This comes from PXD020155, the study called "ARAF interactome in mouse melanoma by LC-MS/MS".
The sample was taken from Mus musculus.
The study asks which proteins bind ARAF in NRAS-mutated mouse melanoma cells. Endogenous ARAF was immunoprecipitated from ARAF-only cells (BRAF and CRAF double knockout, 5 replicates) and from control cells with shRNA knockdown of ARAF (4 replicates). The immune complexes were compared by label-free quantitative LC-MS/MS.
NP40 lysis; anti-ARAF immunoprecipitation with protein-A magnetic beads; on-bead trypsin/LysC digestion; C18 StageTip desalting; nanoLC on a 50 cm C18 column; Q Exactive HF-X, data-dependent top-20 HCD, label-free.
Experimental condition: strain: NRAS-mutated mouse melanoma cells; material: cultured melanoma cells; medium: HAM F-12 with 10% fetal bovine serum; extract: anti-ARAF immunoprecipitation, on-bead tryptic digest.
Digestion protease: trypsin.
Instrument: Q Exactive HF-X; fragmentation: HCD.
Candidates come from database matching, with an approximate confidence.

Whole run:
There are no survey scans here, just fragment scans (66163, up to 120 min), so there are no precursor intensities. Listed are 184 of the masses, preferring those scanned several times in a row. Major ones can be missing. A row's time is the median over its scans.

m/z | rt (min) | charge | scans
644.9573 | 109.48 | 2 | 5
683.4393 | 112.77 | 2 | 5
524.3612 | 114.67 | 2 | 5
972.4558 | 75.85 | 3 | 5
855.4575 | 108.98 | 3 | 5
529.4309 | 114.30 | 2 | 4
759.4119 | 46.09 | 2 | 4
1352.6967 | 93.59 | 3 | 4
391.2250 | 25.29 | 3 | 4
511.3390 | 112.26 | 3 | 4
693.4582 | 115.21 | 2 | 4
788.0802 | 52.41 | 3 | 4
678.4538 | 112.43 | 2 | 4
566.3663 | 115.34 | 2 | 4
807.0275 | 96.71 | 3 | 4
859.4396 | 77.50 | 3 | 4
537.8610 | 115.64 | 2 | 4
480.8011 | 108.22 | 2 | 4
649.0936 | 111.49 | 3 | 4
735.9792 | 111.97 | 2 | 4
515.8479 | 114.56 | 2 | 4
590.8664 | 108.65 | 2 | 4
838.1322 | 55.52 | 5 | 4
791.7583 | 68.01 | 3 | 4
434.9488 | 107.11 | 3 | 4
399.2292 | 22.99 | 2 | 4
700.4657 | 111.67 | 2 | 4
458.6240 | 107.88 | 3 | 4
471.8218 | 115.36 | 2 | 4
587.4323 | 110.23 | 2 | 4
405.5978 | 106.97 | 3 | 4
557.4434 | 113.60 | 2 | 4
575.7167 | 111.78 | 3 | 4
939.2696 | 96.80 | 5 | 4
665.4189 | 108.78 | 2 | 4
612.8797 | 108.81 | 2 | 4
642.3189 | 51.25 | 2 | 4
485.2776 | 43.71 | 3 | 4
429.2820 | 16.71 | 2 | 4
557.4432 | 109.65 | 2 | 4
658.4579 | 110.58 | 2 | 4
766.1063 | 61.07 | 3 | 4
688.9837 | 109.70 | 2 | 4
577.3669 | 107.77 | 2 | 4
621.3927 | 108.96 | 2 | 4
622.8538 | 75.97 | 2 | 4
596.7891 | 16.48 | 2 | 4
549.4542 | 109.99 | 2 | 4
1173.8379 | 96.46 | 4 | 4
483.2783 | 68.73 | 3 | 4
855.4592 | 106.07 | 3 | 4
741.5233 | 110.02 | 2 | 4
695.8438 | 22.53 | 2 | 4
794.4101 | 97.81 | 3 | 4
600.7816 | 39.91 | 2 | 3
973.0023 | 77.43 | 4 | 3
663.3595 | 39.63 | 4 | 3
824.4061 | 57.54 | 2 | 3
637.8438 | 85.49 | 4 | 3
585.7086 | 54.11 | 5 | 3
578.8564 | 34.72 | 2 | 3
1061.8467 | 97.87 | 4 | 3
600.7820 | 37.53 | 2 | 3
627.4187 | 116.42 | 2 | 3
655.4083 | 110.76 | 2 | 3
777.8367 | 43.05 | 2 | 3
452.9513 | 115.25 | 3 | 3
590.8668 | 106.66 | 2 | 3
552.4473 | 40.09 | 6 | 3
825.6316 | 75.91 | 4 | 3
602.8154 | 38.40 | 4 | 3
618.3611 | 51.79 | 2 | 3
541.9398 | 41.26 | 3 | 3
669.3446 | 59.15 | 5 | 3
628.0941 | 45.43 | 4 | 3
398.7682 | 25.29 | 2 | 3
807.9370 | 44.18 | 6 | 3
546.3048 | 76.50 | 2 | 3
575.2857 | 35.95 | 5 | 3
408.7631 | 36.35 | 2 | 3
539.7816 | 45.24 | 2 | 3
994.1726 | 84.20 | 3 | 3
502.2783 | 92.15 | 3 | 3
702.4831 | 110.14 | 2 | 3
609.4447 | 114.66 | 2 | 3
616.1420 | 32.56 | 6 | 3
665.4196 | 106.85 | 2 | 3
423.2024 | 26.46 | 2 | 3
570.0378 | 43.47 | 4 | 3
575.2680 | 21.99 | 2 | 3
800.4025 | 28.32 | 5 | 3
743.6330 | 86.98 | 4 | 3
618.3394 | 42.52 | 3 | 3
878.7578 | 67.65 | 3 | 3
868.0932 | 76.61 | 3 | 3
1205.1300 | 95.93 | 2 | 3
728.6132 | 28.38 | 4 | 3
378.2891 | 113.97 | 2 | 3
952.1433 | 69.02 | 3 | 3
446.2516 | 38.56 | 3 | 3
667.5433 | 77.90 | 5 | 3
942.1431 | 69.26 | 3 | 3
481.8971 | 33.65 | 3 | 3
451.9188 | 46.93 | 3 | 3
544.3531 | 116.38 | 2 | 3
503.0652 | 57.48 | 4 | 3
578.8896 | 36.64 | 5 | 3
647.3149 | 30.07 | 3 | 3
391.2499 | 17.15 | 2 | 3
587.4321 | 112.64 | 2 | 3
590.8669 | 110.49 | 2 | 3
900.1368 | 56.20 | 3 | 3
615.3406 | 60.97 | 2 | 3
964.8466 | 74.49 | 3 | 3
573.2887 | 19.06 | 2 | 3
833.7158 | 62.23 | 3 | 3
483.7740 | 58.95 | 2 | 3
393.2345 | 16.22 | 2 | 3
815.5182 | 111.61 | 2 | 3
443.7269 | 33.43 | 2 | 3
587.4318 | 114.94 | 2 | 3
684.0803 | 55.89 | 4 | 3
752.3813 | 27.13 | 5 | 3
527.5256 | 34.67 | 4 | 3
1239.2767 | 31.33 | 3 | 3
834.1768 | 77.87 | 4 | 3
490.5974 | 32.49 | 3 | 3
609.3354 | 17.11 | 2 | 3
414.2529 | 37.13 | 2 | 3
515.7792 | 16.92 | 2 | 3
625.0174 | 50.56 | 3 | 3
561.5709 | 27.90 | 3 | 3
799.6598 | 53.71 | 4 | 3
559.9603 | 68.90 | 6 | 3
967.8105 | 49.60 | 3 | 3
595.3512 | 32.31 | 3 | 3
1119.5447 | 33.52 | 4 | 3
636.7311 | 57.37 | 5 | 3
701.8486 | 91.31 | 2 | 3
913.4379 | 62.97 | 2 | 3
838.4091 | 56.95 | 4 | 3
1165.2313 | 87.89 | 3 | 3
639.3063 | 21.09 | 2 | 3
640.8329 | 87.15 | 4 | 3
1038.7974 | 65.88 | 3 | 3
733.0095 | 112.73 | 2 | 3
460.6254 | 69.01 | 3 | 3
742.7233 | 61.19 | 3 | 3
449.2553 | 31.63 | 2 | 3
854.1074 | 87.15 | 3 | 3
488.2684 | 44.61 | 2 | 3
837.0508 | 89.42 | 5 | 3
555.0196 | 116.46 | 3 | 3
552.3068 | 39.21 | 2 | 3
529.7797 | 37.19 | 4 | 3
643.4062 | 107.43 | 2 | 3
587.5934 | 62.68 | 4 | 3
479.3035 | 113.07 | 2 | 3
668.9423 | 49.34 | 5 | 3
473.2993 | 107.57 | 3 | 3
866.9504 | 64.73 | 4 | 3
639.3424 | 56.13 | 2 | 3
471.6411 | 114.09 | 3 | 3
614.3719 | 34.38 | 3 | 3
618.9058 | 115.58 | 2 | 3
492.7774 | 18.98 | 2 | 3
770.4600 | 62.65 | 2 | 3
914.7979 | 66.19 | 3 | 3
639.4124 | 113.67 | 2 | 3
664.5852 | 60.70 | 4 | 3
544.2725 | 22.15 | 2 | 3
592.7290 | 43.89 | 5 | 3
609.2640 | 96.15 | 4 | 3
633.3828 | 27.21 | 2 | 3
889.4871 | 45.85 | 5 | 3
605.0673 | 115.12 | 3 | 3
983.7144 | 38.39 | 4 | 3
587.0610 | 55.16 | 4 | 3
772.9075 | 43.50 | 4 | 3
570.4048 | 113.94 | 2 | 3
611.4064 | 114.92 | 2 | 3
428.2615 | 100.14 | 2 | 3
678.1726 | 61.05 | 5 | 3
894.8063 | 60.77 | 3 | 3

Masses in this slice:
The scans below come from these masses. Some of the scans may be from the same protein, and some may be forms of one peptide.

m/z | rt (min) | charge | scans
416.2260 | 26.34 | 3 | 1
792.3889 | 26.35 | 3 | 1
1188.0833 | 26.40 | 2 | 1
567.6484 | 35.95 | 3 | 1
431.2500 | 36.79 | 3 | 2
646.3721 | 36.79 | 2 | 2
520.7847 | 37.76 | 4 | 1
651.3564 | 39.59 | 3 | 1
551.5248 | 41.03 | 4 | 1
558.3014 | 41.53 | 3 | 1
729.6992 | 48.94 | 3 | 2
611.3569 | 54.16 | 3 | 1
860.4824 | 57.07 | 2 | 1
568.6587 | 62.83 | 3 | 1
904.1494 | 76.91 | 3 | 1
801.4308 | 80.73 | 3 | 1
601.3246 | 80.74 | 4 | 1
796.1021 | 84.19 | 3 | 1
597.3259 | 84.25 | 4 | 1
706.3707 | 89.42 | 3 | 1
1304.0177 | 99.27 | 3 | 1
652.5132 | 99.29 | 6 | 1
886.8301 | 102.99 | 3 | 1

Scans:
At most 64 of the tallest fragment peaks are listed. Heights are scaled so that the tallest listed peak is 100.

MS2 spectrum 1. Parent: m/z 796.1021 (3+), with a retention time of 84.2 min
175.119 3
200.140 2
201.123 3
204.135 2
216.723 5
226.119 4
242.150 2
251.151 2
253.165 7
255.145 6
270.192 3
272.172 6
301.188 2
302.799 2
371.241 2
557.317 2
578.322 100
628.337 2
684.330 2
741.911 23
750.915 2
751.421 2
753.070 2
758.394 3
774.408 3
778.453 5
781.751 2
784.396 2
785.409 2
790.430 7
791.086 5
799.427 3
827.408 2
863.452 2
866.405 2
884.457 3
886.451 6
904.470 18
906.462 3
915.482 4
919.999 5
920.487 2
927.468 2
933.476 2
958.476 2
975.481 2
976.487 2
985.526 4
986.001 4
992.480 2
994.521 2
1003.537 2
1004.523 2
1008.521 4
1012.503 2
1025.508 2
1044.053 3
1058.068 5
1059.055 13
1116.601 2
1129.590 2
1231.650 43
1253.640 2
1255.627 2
Best candidate: IRFMLQDVLDLRQSNWVPR - secure, 99%
Labelled peaks:
ion	m/z
y(1)	175.119
y(2)	272.172
y(3)	371.241
y(4)	557.317
y(6)	758.394
y(7)	886.451
y(9)^2	578.322
y(12)^2	741.911
y(13)^2	799.427
y(14)^2	863.452
y(15)^2	919.999
y(16)^2	985.526
y(17)^2	1059.055
b(2)	270.192
b(7)	904.470
b(8)	1003.537
b(10)	1231.650
b(12)^2	750.915
b(15)^2	915.482
b(16)^2	1008.521
b(17)^2	1058.068
y(2)-NH3	255.145
y(10)-NH3	1253.640
b(2)-NH3	253.165
precursor-NH3^3	790.430
LQ internal	242.150
b(12)^2 13C	751.421

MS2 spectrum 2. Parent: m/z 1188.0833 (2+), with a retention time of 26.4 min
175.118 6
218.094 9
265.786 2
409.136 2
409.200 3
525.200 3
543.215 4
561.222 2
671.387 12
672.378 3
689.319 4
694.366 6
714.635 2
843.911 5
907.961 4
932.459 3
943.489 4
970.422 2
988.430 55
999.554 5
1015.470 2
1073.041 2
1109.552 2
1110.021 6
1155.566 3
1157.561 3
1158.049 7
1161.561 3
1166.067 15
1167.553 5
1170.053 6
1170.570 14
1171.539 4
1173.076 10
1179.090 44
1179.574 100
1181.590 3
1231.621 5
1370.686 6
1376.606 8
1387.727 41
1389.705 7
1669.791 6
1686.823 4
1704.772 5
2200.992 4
Best candidate: GSSGGSGAKPSDTASEATRPATLNR - probable, 90%
Labelled peaks:
ion	m/z
y(1)	175.118
y(6)	671.387
y(9)	999.554
y(13)	1387.727
y(13)^2	694.366
y(16)	1686.823
y(16)^2	843.911
y(17)^2	907.961
y(18)^2	943.489
b(8)	561.222
b(9)	689.319
b(12)	988.430
b(16)	1376.606
b(19)	1704.772
y(13)-NH3	1370.686
y(16)-NH3	1669.791
b(8)-H2O	543.215
b(12)-H2O	970.422
precursor-H2O^2	1179.090
precursor-NH3^2	1179.574

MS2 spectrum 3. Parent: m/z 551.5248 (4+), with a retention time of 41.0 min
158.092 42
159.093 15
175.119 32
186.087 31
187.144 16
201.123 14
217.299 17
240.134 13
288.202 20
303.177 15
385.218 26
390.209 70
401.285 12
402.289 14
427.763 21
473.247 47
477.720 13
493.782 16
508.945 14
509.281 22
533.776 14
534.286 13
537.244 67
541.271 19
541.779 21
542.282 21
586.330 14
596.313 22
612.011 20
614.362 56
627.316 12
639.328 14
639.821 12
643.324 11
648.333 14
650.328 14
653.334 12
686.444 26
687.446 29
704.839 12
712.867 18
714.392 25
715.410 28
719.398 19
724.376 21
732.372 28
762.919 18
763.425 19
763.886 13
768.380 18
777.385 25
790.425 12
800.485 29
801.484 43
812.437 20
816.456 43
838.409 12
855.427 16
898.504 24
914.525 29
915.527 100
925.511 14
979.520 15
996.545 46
Best candidate: IRDPNQGGKDITEEIM[Oxidation]SGAR - secure, 99%
Labelled peaks:
ion	m/z
y(1)	175.119
y(3)	303.177
y(4)	390.209
y(5)	537.244
y(6)	650.328
b(3)	385.218
b(5)	596.313
b(6)	724.376
b(8)	838.409
b(10)^2	541.271
b(12)^2	648.333
b(13)^2	712.867
b(14)^2	777.385
y(1)-NH3	158.092
y(5)-CH4SO	473.247
y(6)-CH4SO	586.330
b(12)-H2O^2	639.328
b(12)-NH3^2	639.821
b(14)-H2O^2	768.380

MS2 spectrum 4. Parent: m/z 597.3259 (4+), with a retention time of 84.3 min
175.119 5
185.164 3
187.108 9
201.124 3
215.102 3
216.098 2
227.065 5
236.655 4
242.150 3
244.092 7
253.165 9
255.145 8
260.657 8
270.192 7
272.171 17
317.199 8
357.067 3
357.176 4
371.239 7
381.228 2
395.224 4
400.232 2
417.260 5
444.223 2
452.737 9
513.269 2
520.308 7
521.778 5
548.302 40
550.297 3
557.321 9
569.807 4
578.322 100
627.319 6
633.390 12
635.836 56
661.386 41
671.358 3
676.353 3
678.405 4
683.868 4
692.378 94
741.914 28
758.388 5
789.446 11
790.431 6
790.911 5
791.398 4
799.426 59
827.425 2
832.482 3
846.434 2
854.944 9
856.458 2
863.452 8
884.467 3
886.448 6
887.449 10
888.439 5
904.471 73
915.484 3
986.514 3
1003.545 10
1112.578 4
Same neutral mass as scan 1, at another charge and at about the same time. The peaks in common include that scan's y(3), y(4), y(6), y(7), y(9)^2, y(12)^2, y(13)^2 and y(14)^2.
Best candidate: IRFMLQDVLDLRQSNWVPR - secure, 99%
Labelled peaks:
ion	m/z
y(1)	175.119
y(2)	272.171
y(3)	371.239
y(4)	557.321
y(5)	671.358
y(6)	758.388
y(7)	886.448
y(8)^2	521.778
y(9)^2	578.322
y(10)^2	635.836
y(11)^2	692.378
y(12)^2	741.914
y(13)^2	799.426
y(14)^2	863.452
b(2)	270.192
b(3)	417.260
b(4)	548.302
b(5)	661.386
b(6)	789.446
b(6)^2	395.224
b(7)	904.471
b(7)^2	452.737
b(8)	1003.545
b(15)^2	915.484
y(2)-NH3	255.145
y(8)-NH3^2	513.269
y(9)-NH3^2	569.807
y(10)-NH3^2	627.319
y(11)-NH3^2	683.868
y(13)-H2O^2	790.431
y(13)-NH3^2	790.911
y(14)-NH3^2	854.944
b(2)-NH3	253.165
b(3)-NH3	400.232
b(7)-NH3	887.449
b(7)-NH3^2	444.223
b(8)-NH3	986.514
b(9)-NH3^2	550.297
a(4)	520.308
a(5)	633.390
DV-CO internal	187.108
DV internal	215.102
QS internal	216.098
LQ internal	242.150
QD internal	244.092
LQD internal	357.176

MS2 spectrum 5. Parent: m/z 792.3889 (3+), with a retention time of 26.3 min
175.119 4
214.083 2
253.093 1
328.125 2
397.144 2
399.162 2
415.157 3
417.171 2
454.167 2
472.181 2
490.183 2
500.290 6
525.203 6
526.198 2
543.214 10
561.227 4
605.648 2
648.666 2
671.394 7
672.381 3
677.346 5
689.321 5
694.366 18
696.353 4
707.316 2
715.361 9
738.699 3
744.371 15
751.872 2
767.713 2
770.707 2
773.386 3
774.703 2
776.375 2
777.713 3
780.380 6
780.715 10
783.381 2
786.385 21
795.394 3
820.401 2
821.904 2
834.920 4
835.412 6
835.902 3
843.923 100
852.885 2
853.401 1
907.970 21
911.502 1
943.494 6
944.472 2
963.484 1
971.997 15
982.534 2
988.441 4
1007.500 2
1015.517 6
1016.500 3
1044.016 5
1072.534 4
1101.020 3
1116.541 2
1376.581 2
The same neutral mass as scan 2, in a different charge state and at about the same time. The peaks in common include that scan's b(12), b(16), y(1), y(6), y(13)^2, y(16)^2, y(17)^2 and y(18)^2.
Best candidate: GSSGGSGAKPSDTASEATRPATLNR - secure, 99%
Labelled peaks:
ion	m/z
y(1)	175.119
y(6)	671.394
y(9)^2	500.290
y(13)^2	694.366
y(14)^2	751.872
y(15)^2	795.394
y(16)^2	843.923
y(17)^2	907.970
y(18)^2	943.494
y(19)^2	971.997
y(20)^2	1015.517
y(22)^2	1072.534
y(22)^3	715.361
y(23)^3	744.371
y(24)^3	773.386
b(7)	490.183
b(8)	561.227
b(9)	689.321
b(10)	786.385
b(12)	988.441
b(16)	1376.581
b(19)^2	852.885
b(23)^2	1044.016
b(24)^2	1101.020
y(8)-NH3	911.502
y(9)-NH3	982.534
y(16)-H2O^2	834.920
y(16)-NH3^2	835.412
y(19)-NH3^2	963.484
b(3)-H2O	214.083
b(5)-H2O	328.125
b(6)-H2O	415.157
b(7)-H2O	472.181
b(8)-H2O	543.214

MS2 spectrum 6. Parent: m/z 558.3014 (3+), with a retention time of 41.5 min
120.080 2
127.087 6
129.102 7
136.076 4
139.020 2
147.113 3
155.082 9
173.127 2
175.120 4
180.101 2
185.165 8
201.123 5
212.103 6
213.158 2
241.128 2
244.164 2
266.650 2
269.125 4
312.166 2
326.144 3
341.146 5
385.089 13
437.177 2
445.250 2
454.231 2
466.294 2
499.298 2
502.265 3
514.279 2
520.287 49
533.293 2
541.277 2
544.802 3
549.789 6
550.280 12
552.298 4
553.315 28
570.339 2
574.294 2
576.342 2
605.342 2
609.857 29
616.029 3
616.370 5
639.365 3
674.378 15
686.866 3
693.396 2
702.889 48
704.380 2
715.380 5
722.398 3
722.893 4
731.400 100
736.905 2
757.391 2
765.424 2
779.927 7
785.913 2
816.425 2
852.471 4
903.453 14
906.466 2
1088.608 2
Best candidate: GGPGGELPRGPQAGLGPR - secure, 99%
Labelled peaks:
ion	m/z
y(1)	175.120
y(5)	499.298
y(6)	570.339
y(9)	852.471
y(11)^2	553.315
y(12)^2	609.857
y(13)^2	674.378
y(14)^2	702.889
y(15)^2	731.400
y(16)^2	779.927
y(16)^3	520.287
b(3)	212.103
b(4)	269.125
b(5)	326.144
y(3)-NH3	312.166
y(11)-NH3^2	544.802
y(15)-H2O^2	722.398
y(15)-NH3^2	722.893
b(6)-H2O	437.177
a(4)	241.128
precursor-H2O^3	552.298
GP-CO internal	127.087
GP internal	155.082
PGGE internal	341.146
PGGEL internal	454.231

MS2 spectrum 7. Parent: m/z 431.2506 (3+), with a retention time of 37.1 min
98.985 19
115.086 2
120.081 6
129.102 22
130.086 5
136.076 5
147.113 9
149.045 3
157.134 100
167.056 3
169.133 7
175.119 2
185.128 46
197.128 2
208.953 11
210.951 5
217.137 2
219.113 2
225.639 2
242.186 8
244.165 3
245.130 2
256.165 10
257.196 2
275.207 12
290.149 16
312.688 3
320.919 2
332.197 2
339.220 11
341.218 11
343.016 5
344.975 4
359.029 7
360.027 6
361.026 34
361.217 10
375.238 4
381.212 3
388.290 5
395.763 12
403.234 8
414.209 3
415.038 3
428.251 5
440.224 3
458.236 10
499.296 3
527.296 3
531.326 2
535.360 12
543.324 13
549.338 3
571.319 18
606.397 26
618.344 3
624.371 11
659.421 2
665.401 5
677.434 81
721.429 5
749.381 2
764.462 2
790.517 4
Best candidate: REATLPPVSPPK - probable, 90%
Labelled peaks:
ion	m/z
y(1)	147.113
y(2)	244.165
y(3)	341.218
y(4)	428.251
y(6)	624.371
y(6)^2	312.688
y(7)	721.429
y(7)^2	361.217
b(4)	458.236
b(5)	571.319
y(1)-H2O	129.102
y(1)-NH3	130.086
b(4)-H2O	440.224
a(5)	543.324
Probably co-isolated: ALAAFLKK/2 at m/z 431.28, with b(2) 185.128, b(3) 256.165, y(2) 275.207, y(3) 388.290, y(4) 535.360, y(5) 606.397, y(6) 677.434, y(7) 790.517

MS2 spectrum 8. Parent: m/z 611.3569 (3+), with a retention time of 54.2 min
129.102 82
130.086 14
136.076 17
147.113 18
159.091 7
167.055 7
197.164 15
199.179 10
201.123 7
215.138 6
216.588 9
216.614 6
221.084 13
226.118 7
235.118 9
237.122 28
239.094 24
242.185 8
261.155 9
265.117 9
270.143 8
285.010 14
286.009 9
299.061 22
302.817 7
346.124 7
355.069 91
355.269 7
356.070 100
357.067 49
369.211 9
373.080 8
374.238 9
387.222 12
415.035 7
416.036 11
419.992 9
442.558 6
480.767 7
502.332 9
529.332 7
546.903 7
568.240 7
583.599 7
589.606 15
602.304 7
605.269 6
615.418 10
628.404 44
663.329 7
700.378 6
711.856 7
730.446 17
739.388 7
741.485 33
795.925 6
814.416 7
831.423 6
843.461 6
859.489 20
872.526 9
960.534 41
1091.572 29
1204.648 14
Best candidate: KIISSVIMTEDIKLNK - secure, 99%
Labelled peaks:
ion	m/z
y(1)	147.113
y(2)	261.155
y(3)	374.238
y(4)	502.332
y(5)	615.418
y(6)	730.446
y(7)	859.489
y(8)	960.534
y(8)^2	480.767
y(9)	1091.572
y(10)	1204.648
y(13)^2	739.388
b(2)	242.185
b(3)	355.269
b(5)	529.332
b(6)	628.404
b(7)	741.485
b(8)	872.526
y(1)-H2O	129.102
y(1)-NH3	130.086
TED internal	346.124
ISSV internal	387.222

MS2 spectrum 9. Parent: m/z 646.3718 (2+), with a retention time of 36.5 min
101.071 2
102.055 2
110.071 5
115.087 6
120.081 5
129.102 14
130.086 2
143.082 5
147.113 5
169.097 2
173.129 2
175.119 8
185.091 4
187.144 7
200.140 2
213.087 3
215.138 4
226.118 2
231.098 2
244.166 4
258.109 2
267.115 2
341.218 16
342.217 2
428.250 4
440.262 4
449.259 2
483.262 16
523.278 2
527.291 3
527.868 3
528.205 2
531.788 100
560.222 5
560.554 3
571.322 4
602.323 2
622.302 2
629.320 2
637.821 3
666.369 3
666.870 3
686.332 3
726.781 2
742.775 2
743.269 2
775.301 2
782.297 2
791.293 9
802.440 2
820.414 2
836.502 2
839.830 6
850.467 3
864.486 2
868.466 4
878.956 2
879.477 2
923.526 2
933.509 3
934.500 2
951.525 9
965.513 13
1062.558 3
The same neutral mass as scan 7, at another charge. Shared peaks include that scan's b(5), y(1), y(2), y(3) and y(4).
Best candidate: REATLPPVSPPK - probable, 90%
Labelled peaks:
ion	m/z
y(1)	147.113
y(2)	244.166
y(3)	341.218
y(4)	428.250
b(5)	571.322
b(8)	864.486
b(9)	951.525
y(1)-H2O	129.102
y(1)-NH3	130.086
b(9)-H2O	933.509
b(9)-NH3	934.500
a(8)	836.502
a(9)	923.526
immonium E	102.055
Probably co-isolated: ETPPGGNLSPAPR/2 at m/z 646.83, with y(1) 175.119, b(2) 231.098, y(4) 440.262, y(5) 527.291, y(9) 868.466, y(10) 965.513

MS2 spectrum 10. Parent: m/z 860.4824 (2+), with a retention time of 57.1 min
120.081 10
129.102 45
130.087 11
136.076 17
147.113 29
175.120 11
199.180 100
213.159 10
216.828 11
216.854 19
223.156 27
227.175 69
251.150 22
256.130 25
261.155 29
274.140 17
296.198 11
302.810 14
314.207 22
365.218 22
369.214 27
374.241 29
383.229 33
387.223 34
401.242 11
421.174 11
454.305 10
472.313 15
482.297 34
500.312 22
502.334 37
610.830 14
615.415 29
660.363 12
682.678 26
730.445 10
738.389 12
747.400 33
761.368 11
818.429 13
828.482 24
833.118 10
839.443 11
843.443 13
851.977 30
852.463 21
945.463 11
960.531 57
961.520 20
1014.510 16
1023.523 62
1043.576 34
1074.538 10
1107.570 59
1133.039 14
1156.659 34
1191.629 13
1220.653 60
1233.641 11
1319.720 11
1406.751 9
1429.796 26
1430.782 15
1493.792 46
Compared with scan 8, this peptide measures about 112.10 Da lighter. Shared peaks include that scan's y(1), y(2), y(3), y(4), y(5), y(6) and y(8).
Best candidate: IISSVIM[Oxidation]TEDIKLNK - secure, 99%
Labelled peaks:
ion	m/z
y(1)	147.113
y(2)	261.155
y(3)	374.241
y(4)	502.334
y(5)	615.415
y(6)	730.445
y(8)	960.531
y(9)	1107.570
y(10)	1220.653
y(10)^2	610.830
y(11)	1319.720
y(11)^2	660.363
y(12)	1406.751
y(13)	1493.792
y(13)^2	747.400
b(2)	227.175
b(3)	314.207
b(4)	401.242
b(5)	500.312
y(1)-H2O	129.102
y(1)-NH3	130.087
y(9)-CH4SO	1043.576
y(10)-CH4SO	1156.659
y(13)-CH4SO	1429.796
y(13)-H2O^2	738.389
b(3)-H2O	296.198
b(4)-H2O	383.229
b(5)-H2O	482.297
a(2)	199.180
a(5)	472.313
precursor-CH4SO^2	828.482
precursor-NH3^2	851.977
VI internal	213.159
SSV-H2O internal	256.130
SSV internal	274.140
ISSV internal	387.223

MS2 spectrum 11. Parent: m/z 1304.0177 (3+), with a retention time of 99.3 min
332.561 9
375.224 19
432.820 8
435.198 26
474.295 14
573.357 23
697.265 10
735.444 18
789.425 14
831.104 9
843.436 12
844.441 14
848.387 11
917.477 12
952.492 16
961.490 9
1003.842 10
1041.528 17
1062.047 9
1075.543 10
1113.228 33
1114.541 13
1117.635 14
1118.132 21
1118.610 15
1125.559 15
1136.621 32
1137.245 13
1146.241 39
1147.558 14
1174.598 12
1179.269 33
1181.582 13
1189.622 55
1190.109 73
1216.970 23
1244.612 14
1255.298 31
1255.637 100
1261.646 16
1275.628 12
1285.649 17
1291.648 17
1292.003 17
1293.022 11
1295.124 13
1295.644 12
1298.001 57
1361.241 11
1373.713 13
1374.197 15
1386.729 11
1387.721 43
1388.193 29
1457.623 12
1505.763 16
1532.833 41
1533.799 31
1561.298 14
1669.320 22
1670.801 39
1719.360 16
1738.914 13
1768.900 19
Best candidate: RYDREFLLGFQFIFASMQKPEGLPHITDVVLDK - probable, 90%
Labelled peaks:
ion	m/z
y(3)	375.224
y(4)	474.295
y(5)	573.357
y(7)	789.425
y(10)	1136.621
y(14)	1532.833
b(3)	435.198
b(13)^2	843.436
b(15)^2	952.492
b(18)^2	1125.559
b(19)^2	1189.622
b(23)^2	1387.721
b(26)^2	1561.298
b(28)^2	1669.320
y(10)-H2O	1118.610
precursor-H2O^3	1298.001

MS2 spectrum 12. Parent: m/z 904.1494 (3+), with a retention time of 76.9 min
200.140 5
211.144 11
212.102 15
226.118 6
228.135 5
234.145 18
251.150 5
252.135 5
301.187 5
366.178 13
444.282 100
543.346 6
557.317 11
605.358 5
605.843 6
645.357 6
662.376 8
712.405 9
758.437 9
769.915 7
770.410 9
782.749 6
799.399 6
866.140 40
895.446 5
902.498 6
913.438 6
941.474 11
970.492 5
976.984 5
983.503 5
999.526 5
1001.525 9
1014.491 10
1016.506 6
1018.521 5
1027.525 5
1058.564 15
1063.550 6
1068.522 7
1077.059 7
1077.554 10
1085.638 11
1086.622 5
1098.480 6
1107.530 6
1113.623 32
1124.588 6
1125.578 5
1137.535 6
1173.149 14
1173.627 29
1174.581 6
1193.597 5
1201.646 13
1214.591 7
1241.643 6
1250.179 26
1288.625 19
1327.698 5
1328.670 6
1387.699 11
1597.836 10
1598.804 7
Best candidate: GGPPGPPINRGLPLVDDGGWNTVPISK - secure, 99%
Labelled peaks:
ion	m/z
y(2)	234.145
y(4)	444.282
y(5)	543.346
y(7)	758.437
y(9)	1001.525
y(10)	1058.564
y(12)	1288.625
y(13)	1387.699
y(15)	1597.836
y(15)^2	799.399
y(21)^2	1124.588
y(22)^2	1173.149
y(23)^2	1201.646
y(24)^2	1250.179
y(25)^3	866.140
b(3)	212.102
b(5)	366.178
b(12)	1113.623
b(12)^2	557.317
b(13)^2	605.843
b(14)^2	662.376
b(20)^2	976.984
y(24)-NH3^2	1241.643
b(11)-NH3	983.503
b(23)-NH3^2	1125.578
IN-CO internal	200.140
PI internal	211.144
IN internal	228.135
GPP internal	252.135

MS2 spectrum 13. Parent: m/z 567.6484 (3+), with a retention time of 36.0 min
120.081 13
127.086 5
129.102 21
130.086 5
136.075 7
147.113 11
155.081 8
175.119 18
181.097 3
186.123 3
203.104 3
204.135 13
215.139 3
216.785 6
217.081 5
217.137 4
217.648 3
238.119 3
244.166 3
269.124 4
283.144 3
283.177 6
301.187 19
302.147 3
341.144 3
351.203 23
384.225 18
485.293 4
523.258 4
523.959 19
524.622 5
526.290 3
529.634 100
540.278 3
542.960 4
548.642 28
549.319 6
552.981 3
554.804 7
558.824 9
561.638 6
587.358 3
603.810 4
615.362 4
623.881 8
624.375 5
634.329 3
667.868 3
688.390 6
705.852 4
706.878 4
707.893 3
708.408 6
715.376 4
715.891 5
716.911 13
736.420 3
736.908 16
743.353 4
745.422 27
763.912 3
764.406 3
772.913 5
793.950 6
Best candidate: GGPGGELPRGPAGLGPRR - probable, 90%
Labelled peaks:
ion	m/z
y(1)	175.119
y(4)	485.293
y(12)^2	623.881
y(13)^2	688.390
y(14)^2	716.911
y(15)^2	745.422
y(16)^2	793.950
y(16)^3	529.634
y(17)^3	548.642
b(4)	269.124
b(17)^2	763.912
y(11)-NH3^2	558.824
y(12)-NH3^2	615.362
y(14)-H2O^2	707.893
y(14)-NH3^2	708.408
y(15)-H2O^2	736.420
y(15)-NH3^2	736.908
precursor-H2O^3	561.638
PGGE internal	341.144

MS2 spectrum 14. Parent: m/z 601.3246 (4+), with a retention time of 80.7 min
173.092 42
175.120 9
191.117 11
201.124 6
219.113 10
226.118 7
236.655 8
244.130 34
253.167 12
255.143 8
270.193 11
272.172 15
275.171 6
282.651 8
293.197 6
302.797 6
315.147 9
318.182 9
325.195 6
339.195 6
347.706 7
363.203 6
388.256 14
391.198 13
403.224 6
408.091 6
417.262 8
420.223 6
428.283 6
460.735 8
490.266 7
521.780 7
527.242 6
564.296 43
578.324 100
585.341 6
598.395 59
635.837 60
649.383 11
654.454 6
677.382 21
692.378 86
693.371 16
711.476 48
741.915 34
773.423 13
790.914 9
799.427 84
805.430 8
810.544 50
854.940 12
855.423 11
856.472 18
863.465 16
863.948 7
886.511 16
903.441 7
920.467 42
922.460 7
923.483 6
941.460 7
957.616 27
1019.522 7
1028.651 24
Against scan 1, this peptide measures about 15.98 Da heavier. The peaks in common include that scan's b(2), y(1), y(2), y(9)^2, y(12)^2, y(13)^2 and y(14)^2. Shifted by that mass, divided by the ion's charge: that scan's b(7) to 920.467, b(15)^2 to 923.483.
Best candidate: IRFM[Oxidation]LQDVLDLRQSNWVPR - secure, 99%
Labelled peaks:
ion	m/z
y(1)	175.120
y(2)	272.172
y(8)^2	521.780
y(9)^2	578.324
y(10)^2	635.837
y(11)^2	692.378
y(12)^2	741.915
y(13)^2	799.427
y(14)^2	863.465
b(2)	270.193
b(3)	417.262
b(4)	564.296
b(4)^2	282.651
b(5)	677.382
b(5)^2	339.195
b(6)^2	403.224
b(7)	920.467
b(7)^2	460.735
b(15)^2	923.483
y(2)-NH3	255.143
y(13)-NH3^2	790.914
y(14)-NH3^2	854.940
b(2)-NH3	253.167
b(7)-CH4SO	856.472
b(7)-NH3	903.441
a(5)	649.383

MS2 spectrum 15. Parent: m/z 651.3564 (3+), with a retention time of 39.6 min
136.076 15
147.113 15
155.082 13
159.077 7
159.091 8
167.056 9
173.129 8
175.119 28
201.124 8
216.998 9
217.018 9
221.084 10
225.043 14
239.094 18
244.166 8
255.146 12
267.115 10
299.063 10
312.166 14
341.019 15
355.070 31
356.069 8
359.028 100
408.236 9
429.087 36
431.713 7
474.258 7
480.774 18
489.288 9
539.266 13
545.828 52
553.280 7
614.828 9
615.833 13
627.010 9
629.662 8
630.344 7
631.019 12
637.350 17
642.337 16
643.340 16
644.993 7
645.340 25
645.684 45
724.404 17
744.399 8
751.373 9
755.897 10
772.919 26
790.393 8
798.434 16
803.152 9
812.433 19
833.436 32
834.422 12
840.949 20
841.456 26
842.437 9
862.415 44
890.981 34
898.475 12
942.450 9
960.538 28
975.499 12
Best candidate: GPPRGGPGGELPRGPAGLGPR - secure, 99%
Labelled peaks:
ion	m/z
y(1)	175.119
y(8)	724.404
y(10)^2	489.288
y(11)^2	545.828
y(16)^2	744.399
y(17)^2	772.919
b(2)	155.082
b(4)	408.236
b(10)	862.415
b(10)^2	431.713
b(11)	975.499
b(13)^2	614.828
b(14)^2	643.340
b(17)^2	755.897
b(18)^2	812.433
b(19)^2	840.949
y(2)-NH3	255.146
y(3)-NH3	312.166
y(10)-NH3	960.538
y(10)-NH3^2	480.774
y(13)-NH3^2	630.344
y(19)-NH3^2	890.981
a(10)	834.422
precursor-NH3^3	645.684
b(19)^2 13C	841.456

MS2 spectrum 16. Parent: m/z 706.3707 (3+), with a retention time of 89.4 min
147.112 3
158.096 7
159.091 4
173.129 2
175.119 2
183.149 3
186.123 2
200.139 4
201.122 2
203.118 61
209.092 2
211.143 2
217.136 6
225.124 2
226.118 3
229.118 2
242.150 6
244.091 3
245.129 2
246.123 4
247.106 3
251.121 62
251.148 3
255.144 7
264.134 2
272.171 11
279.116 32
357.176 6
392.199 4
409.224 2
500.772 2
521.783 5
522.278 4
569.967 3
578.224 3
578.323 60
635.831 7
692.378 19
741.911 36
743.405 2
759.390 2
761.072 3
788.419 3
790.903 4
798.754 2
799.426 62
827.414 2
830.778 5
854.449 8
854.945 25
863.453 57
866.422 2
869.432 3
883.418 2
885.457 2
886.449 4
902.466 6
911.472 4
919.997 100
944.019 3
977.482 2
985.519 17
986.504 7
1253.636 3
Relative to scan 4, this peptide measures about 269.18 Da lighter. Recurring here: scan 4's y(7), y(8)^2, y(9)^2, y(10)^2, y(11)^2, y(12)^2, y(13)^2 and y(14)^2. Shifted by that mass: scan 4's b(4) to 279.116 (b(2) here), b(5) to 392.199 (b(3) here).
Best candidate: FMLQDVLDLRQSNWVPR - secure, 99%
Labelled peaks:
ion	m/z
y(1)	175.119
y(2)	272.171
y(3)^2	186.123
y(7)	886.449
y(8)^2	521.783
y(9)^2	578.323
y(10)^2	635.831
y(11)^2	692.378
y(12)^2	741.911
y(13)^2	799.426
y(14)^2	863.453
y(15)^2	919.997
y(16)^2	985.519
b(2)	279.116
b(3)	392.199
y(2)-NH3	255.144
y(7)-NH3	869.432
y(10)-NH3	1253.636
y(14)-H2O^2	854.449
y(14)-NH3^2	854.945
a(2)	251.121
LD-CO internal	201.122
ML-CO internal	217.136
LD internal	229.118
LQ internal	242.150
QD internal	244.091
ML internal	245.129
LQD internal	357.176
immonium W	159.091

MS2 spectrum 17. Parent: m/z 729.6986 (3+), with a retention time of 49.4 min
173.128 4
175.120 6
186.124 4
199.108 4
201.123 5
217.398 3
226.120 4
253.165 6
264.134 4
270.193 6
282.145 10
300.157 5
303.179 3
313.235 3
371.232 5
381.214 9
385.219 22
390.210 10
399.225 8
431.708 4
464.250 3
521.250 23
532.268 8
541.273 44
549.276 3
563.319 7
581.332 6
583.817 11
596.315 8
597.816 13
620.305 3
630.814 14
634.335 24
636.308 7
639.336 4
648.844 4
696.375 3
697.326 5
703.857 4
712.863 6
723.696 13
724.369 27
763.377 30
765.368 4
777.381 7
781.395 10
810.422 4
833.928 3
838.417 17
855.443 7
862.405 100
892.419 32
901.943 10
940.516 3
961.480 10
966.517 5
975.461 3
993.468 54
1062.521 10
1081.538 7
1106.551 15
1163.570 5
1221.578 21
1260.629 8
Relative to scan 3, this peptide measures about 16.00 Da lighter. Recurring here: that scan's b(6), b(8), b(10)^2, b(13)^2, b(14)^2, y(1), y(3) and y(4). Moved by the same mass: that scan's y(5) to 521.250, y(6) to 634.335.
Best candidate: IRDPNQGGKDITEEIMSGAR - secure, 99%
Labelled peaks:
ion	m/z
y(1)	175.120
y(3)	303.179
y(4)	390.210
y(5)	521.250
y(6)	634.335
y(7)	763.377
y(8)	892.419
y(9)	993.468
y(10)	1106.551
y(11)	1221.578
y(13)^2	703.857
y(17)^2	901.943
b(2)	270.193
b(3)	385.219
b(5)	596.315
b(6)	724.369
b(7)	781.395
b(8)	838.417
b(9)	966.517
b(10)	1081.538
b(10)^2	541.273
b(11)^2	597.816
b(13)^2	712.863
b(14)^2	777.381
b(15)^2	833.928
y(9)-H2O	975.461
b(2)-NH3	253.165
b(10)-H2O^2	532.268
b(12)-H2O^2	639.336
a(6)	696.375
a(8)	810.422
precursor-H2O^3	723.696
GK internal	186.124

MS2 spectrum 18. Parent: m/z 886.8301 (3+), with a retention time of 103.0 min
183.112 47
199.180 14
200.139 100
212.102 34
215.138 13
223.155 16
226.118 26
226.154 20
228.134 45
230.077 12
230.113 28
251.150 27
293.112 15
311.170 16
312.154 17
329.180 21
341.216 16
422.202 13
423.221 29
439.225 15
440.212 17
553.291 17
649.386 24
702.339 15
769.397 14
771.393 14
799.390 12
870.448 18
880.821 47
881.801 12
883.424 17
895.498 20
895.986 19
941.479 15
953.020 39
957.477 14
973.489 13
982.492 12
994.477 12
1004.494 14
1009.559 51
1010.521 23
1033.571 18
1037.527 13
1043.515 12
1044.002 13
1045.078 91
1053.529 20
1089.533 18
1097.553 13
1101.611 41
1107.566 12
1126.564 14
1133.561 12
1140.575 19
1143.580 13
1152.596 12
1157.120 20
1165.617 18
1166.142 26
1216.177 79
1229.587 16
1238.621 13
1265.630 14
Best candidate: QVTQLAIDTEERLKGVIDLIFEK - probable, 90%
Labelled peaks:
ion	m/z
y(3)	423.221
y(5)	649.386
y(15)^2	895.498
y(16)^2	953.020
y(17)^2	1009.559
y(18)^2	1045.078
y(19)^2	1101.611
y(21)^2	1216.177
b(2)	228.134
b(3)	329.180
y(20)-NH3^2	1157.120
b(3)-H2O	311.170
b(3)-NH3	312.154
b(4)-H2O	439.225
b(4)-NH3	440.212
b(5)-NH3	553.291
a(2)	200.139
precursor-H2O^3	880.821
TQ-H2O internal	212.102
TQ internal	230.113

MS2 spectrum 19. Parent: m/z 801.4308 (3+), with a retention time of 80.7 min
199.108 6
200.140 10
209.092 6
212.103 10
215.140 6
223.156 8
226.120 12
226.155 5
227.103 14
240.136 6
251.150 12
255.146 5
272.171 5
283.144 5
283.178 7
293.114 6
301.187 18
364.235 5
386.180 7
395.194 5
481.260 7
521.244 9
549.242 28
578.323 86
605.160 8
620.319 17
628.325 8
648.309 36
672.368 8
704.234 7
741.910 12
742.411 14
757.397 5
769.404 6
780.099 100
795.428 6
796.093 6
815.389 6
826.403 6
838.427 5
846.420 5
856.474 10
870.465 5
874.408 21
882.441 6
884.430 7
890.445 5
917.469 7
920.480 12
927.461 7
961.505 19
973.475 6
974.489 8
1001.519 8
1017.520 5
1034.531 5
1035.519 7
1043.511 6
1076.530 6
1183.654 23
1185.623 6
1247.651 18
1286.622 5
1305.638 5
The same neutral mass as scan 14, in a different charge state and at about the same time. Recurring here: scan 14's b(7), y(2), y(9)^2 and y(12)^2.
Best candidate: IRFM[Oxidation]LQDVLDLRQSNWVPR - uncertain, 60%
Labelled peaks:
ion	m/z
y(2)	272.171
y(9)^2	578.323
y(12)^2	741.910
b(7)	920.480
b(10)	1247.651
y(2)-NH3	255.146
b(7)-CH4SO	856.474
b(8)-H2O	1001.519
b(10)-CH4SO	1183.654
b(11)-NH3^2	672.368
precursor-CH4SO^3	780.099
precursor-H2O^3	795.428
y(12)^2 13C	742.411

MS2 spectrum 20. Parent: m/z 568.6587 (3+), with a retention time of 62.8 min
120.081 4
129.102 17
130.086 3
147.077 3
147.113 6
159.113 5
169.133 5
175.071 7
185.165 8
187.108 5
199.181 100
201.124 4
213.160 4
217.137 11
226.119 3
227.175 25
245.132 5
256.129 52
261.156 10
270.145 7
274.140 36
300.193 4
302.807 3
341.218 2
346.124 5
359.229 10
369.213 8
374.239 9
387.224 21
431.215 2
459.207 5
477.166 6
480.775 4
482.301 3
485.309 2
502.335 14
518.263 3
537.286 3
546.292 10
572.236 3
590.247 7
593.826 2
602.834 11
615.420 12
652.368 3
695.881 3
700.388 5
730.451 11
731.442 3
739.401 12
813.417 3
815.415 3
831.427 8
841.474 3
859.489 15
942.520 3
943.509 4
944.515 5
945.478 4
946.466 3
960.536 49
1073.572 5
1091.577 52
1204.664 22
Compared with scan 10, this peptide measures about 16.00 Da lighter. Shared peaks include scan 10's b(2), y(1), y(2), y(3), y(4), y(5), y(6) and y(8). Shifted by that mass, divided by the ion's charge: scan 10's y(9) to 1091.577, y(10) to 1204.664, y(10)^2 to 602.834, y(11)^2 to 652.368, y(13)^2 to 739.401.
Best candidate: IISSVIMTEDIKLNK - secure, 99%
Labelled peaks:
ion	m/z
y(1)	147.113
y(2)	261.156
y(3)	374.239
y(4)	502.335
y(5)	615.420
y(6)	730.451
y(7)	859.489
y(8)	960.536
y(8)^2	480.775
y(9)	1091.577
y(9)^2	546.292
y(10)	1204.664
y(10)^2	602.834
y(11)^2	652.368
y(12)^2	695.881
y(13)^2	739.401
b(2)	227.175
y(1)-H2O	129.102
y(1)-NH3	130.086
y(4)-NH3	485.309
y(7)-H2O	841.474
y(8)-H2O	942.520
y(8)-NH3	943.509
y(9)-H2O	1073.572
y(9)-H2O^2	537.286
y(10)-H2O^2	593.826
b(5)-H2O	482.301
a(2)	199.181
SS-CO internal	147.077
SV-CO internal	159.113
SS internal	175.071
VI-CO internal	185.165
SV internal	187.108
IS internal	201.124
VI internal	213.160
IM-CO internal	217.137
IM internal	245.132
SSV-H2O internal	256.129
SSV internal	274.140
SVI internal	300.193
TED internal	346.124
ISSV internal	387.224
TEDI internal	459.207
MTED internal	477.166
y(8)-NH3 13C	944.515

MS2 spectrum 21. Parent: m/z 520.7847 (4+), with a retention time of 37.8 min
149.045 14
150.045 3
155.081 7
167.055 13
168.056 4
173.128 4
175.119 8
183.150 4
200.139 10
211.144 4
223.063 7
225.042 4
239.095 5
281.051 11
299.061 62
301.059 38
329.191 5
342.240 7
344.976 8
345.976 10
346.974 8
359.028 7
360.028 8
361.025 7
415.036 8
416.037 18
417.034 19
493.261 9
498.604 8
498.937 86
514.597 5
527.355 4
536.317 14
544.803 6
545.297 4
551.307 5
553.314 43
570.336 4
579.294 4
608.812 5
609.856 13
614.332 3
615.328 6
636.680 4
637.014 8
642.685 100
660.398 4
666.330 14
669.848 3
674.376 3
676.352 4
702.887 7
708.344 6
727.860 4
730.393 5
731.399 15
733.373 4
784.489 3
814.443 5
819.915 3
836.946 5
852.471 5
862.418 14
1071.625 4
Relative to scan 6, the neutral mass is about 407.23 Da heavier. Shared peaks include that scan's y(1), y(6), y(9), y(11)^2, y(12)^2, y(13)^2, y(14)^2 and y(15)^2. Moved by the same mass: that scan's b(4) to 676.352 (b(8) here), b(5) to 733.373 (b(9) here).
Best candidate: GPPRGGPGGELPRGPQAGLGPR - secure, 99%
Labelled peaks:
ion	m/z
y(1)	175.119
y(3)	329.191
y(6)	570.336
y(9)	852.471
y(11)^2	553.314
y(12)^2	609.856
y(13)^2	674.376
y(14)^2	702.887
y(15)^2	731.399
y(18)^2	836.946
y(20)^3	642.685
b(2)	155.081
b(8)	676.352
b(9)	733.373
b(10)	862.418
y(11)-NH3^2	544.803

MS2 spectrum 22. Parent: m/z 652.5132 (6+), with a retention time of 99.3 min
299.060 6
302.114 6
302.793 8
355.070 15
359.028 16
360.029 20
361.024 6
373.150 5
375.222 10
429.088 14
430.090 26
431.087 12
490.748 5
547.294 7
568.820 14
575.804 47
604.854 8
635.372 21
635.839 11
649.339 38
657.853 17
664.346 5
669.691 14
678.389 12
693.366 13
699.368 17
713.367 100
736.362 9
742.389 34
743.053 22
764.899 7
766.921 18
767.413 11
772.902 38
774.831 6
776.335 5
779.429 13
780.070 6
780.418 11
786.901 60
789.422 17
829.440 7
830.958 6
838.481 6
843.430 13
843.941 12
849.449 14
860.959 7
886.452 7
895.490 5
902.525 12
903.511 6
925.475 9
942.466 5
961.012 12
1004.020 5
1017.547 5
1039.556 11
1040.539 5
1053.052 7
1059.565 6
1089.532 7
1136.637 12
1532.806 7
The same neutral mass as scan 11, in a different charge state and at about the same time. Shared peaks include that scan's b(13)^2, y(3), y(7), y(10) and y(14).
Best candidate: RYDREFLLGFQFIFASMQKPEGLPHITDVVLDK - secure, 99%
Labelled peaks:
ion	m/z
y(3)	375.222
y(7)	789.422
y(8)	902.525
y(10)	1136.637
y(10)^2	568.820
y(14)	1532.806
y(14)^2	766.921
y(15)^2	830.958
y(18)^2	1004.020
y(18)^3	669.691
y(19)^2	1039.556
y(19)^3	693.366
y(20)^3	742.389
b(7)^2	490.748
b(8)^2	547.294
b(9)^2	575.804
b(10)^2	649.339
b(11)^2	713.367
b(12)^2	786.901
b(13)^2	843.430
b(16)^3	664.346
b(23)^3	925.475

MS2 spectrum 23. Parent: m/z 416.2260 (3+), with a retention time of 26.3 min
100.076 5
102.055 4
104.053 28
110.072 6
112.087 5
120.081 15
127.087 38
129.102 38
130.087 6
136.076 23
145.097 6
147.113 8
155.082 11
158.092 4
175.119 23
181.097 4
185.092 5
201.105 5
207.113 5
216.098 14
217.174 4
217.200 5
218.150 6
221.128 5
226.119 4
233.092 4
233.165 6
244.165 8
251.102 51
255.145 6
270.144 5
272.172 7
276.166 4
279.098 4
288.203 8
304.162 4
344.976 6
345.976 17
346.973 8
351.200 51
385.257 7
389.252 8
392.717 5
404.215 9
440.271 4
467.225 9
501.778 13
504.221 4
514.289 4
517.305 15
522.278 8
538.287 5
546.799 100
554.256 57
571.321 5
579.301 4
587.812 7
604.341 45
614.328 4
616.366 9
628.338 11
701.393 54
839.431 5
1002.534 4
Best candidate: GPPRGGPGGELPR - secure, 99%
Labelled peaks:
ion	m/z
y(1)	175.119
y(2)	272.172
y(3)	385.257
y(5)	571.321
y(6)	628.338
y(9)	839.431
y(11)^2	546.799
b(2)	155.082
b(6)	522.278
y(1)-NH3	158.092
y(2)-NH3	255.145
y(11)-NH3^2	538.287
a(2)	127.087
immonium E	102.055
immonium R-NH3	112.087

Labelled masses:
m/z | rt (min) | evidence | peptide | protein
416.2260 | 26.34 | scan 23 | GPPRGGPGGELPR | Eif4g1
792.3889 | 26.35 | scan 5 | GSSGGSGAKPSDTASEATRPATLNR | Eif4g1
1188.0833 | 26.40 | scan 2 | GSSGGSGAKPSDTASEATRPATLNR | Eif4g1
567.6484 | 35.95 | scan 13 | GGPGGELPRGPAGLGPRR | Eif4g1
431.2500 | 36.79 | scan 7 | REATLPPVSPPK | Eif4g1
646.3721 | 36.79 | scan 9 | REATLPPVSPPK | Eif4g1
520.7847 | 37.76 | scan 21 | GPPRGGPGGELPRGPQAGLGPR | a variant or close relative of Eif4g1
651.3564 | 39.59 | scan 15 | GPPRGGPGGELPRGPAGLGPR | Eif4g1
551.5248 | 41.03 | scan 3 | IRDPNQGGKDITEEIM[Oxidation]SGAR | Eif4g1
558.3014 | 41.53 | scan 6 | GGPGGELPRGPQAGLGPR | a variant or close relative of Eif4g1
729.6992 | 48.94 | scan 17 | IRDPNQGGKDITEEIMSGAR | Eif4g1
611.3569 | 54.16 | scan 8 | KIISSVIMTEDIKLNK | Eif4g1
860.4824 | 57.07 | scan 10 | IISSVIM[Oxidation]TEDIKLNK | Eif4g1
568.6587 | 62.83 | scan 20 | IISSVIMTEDIKLNK | Eif4g1
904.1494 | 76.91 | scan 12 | GGPPGPPINRGLPLVDDGGWNTVPISK | Eif4g1
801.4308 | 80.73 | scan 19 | IRFM[Oxidation]LQDVLDLRQSNWVPR (uncertain) | Eif4g1, if the peptide is right
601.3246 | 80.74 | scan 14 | IRFM[Oxidation]LQDVLDLRQSNWVPR | Eif4g1
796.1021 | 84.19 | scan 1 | IRFMLQDVLDLRQSNWVPR | Eif4g1
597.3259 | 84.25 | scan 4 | IRFMLQDVLDLRQSNWVPR | Eif4g1
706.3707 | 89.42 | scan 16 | FMLQDVLDLRQSNWVPR | Eif4g1
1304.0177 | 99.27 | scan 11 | RYDREFLLGFQFIFASMQKPEGLPHITDVVLDK | Eif4g1
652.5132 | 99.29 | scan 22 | RYDREFLLGFQFIFASMQKPEGLPHITDVVLDK | Eif4g1
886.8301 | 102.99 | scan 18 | QVTQLAIDTEERLKGVIDLIFEK | Eif4g1

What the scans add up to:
- Scans 1, 2, 3, 4, 5, 6, 7, 8, 9, 10, 11, 12, 13, 14, 15, 16, 17, 18, 20, 21, 22 and 23: 15 peptides of Eukaryotic translation initiation factor 4 gamma 1 (Eif4g1, Q6NZJ6) or of its close relatives. Scan 19 may belong here too.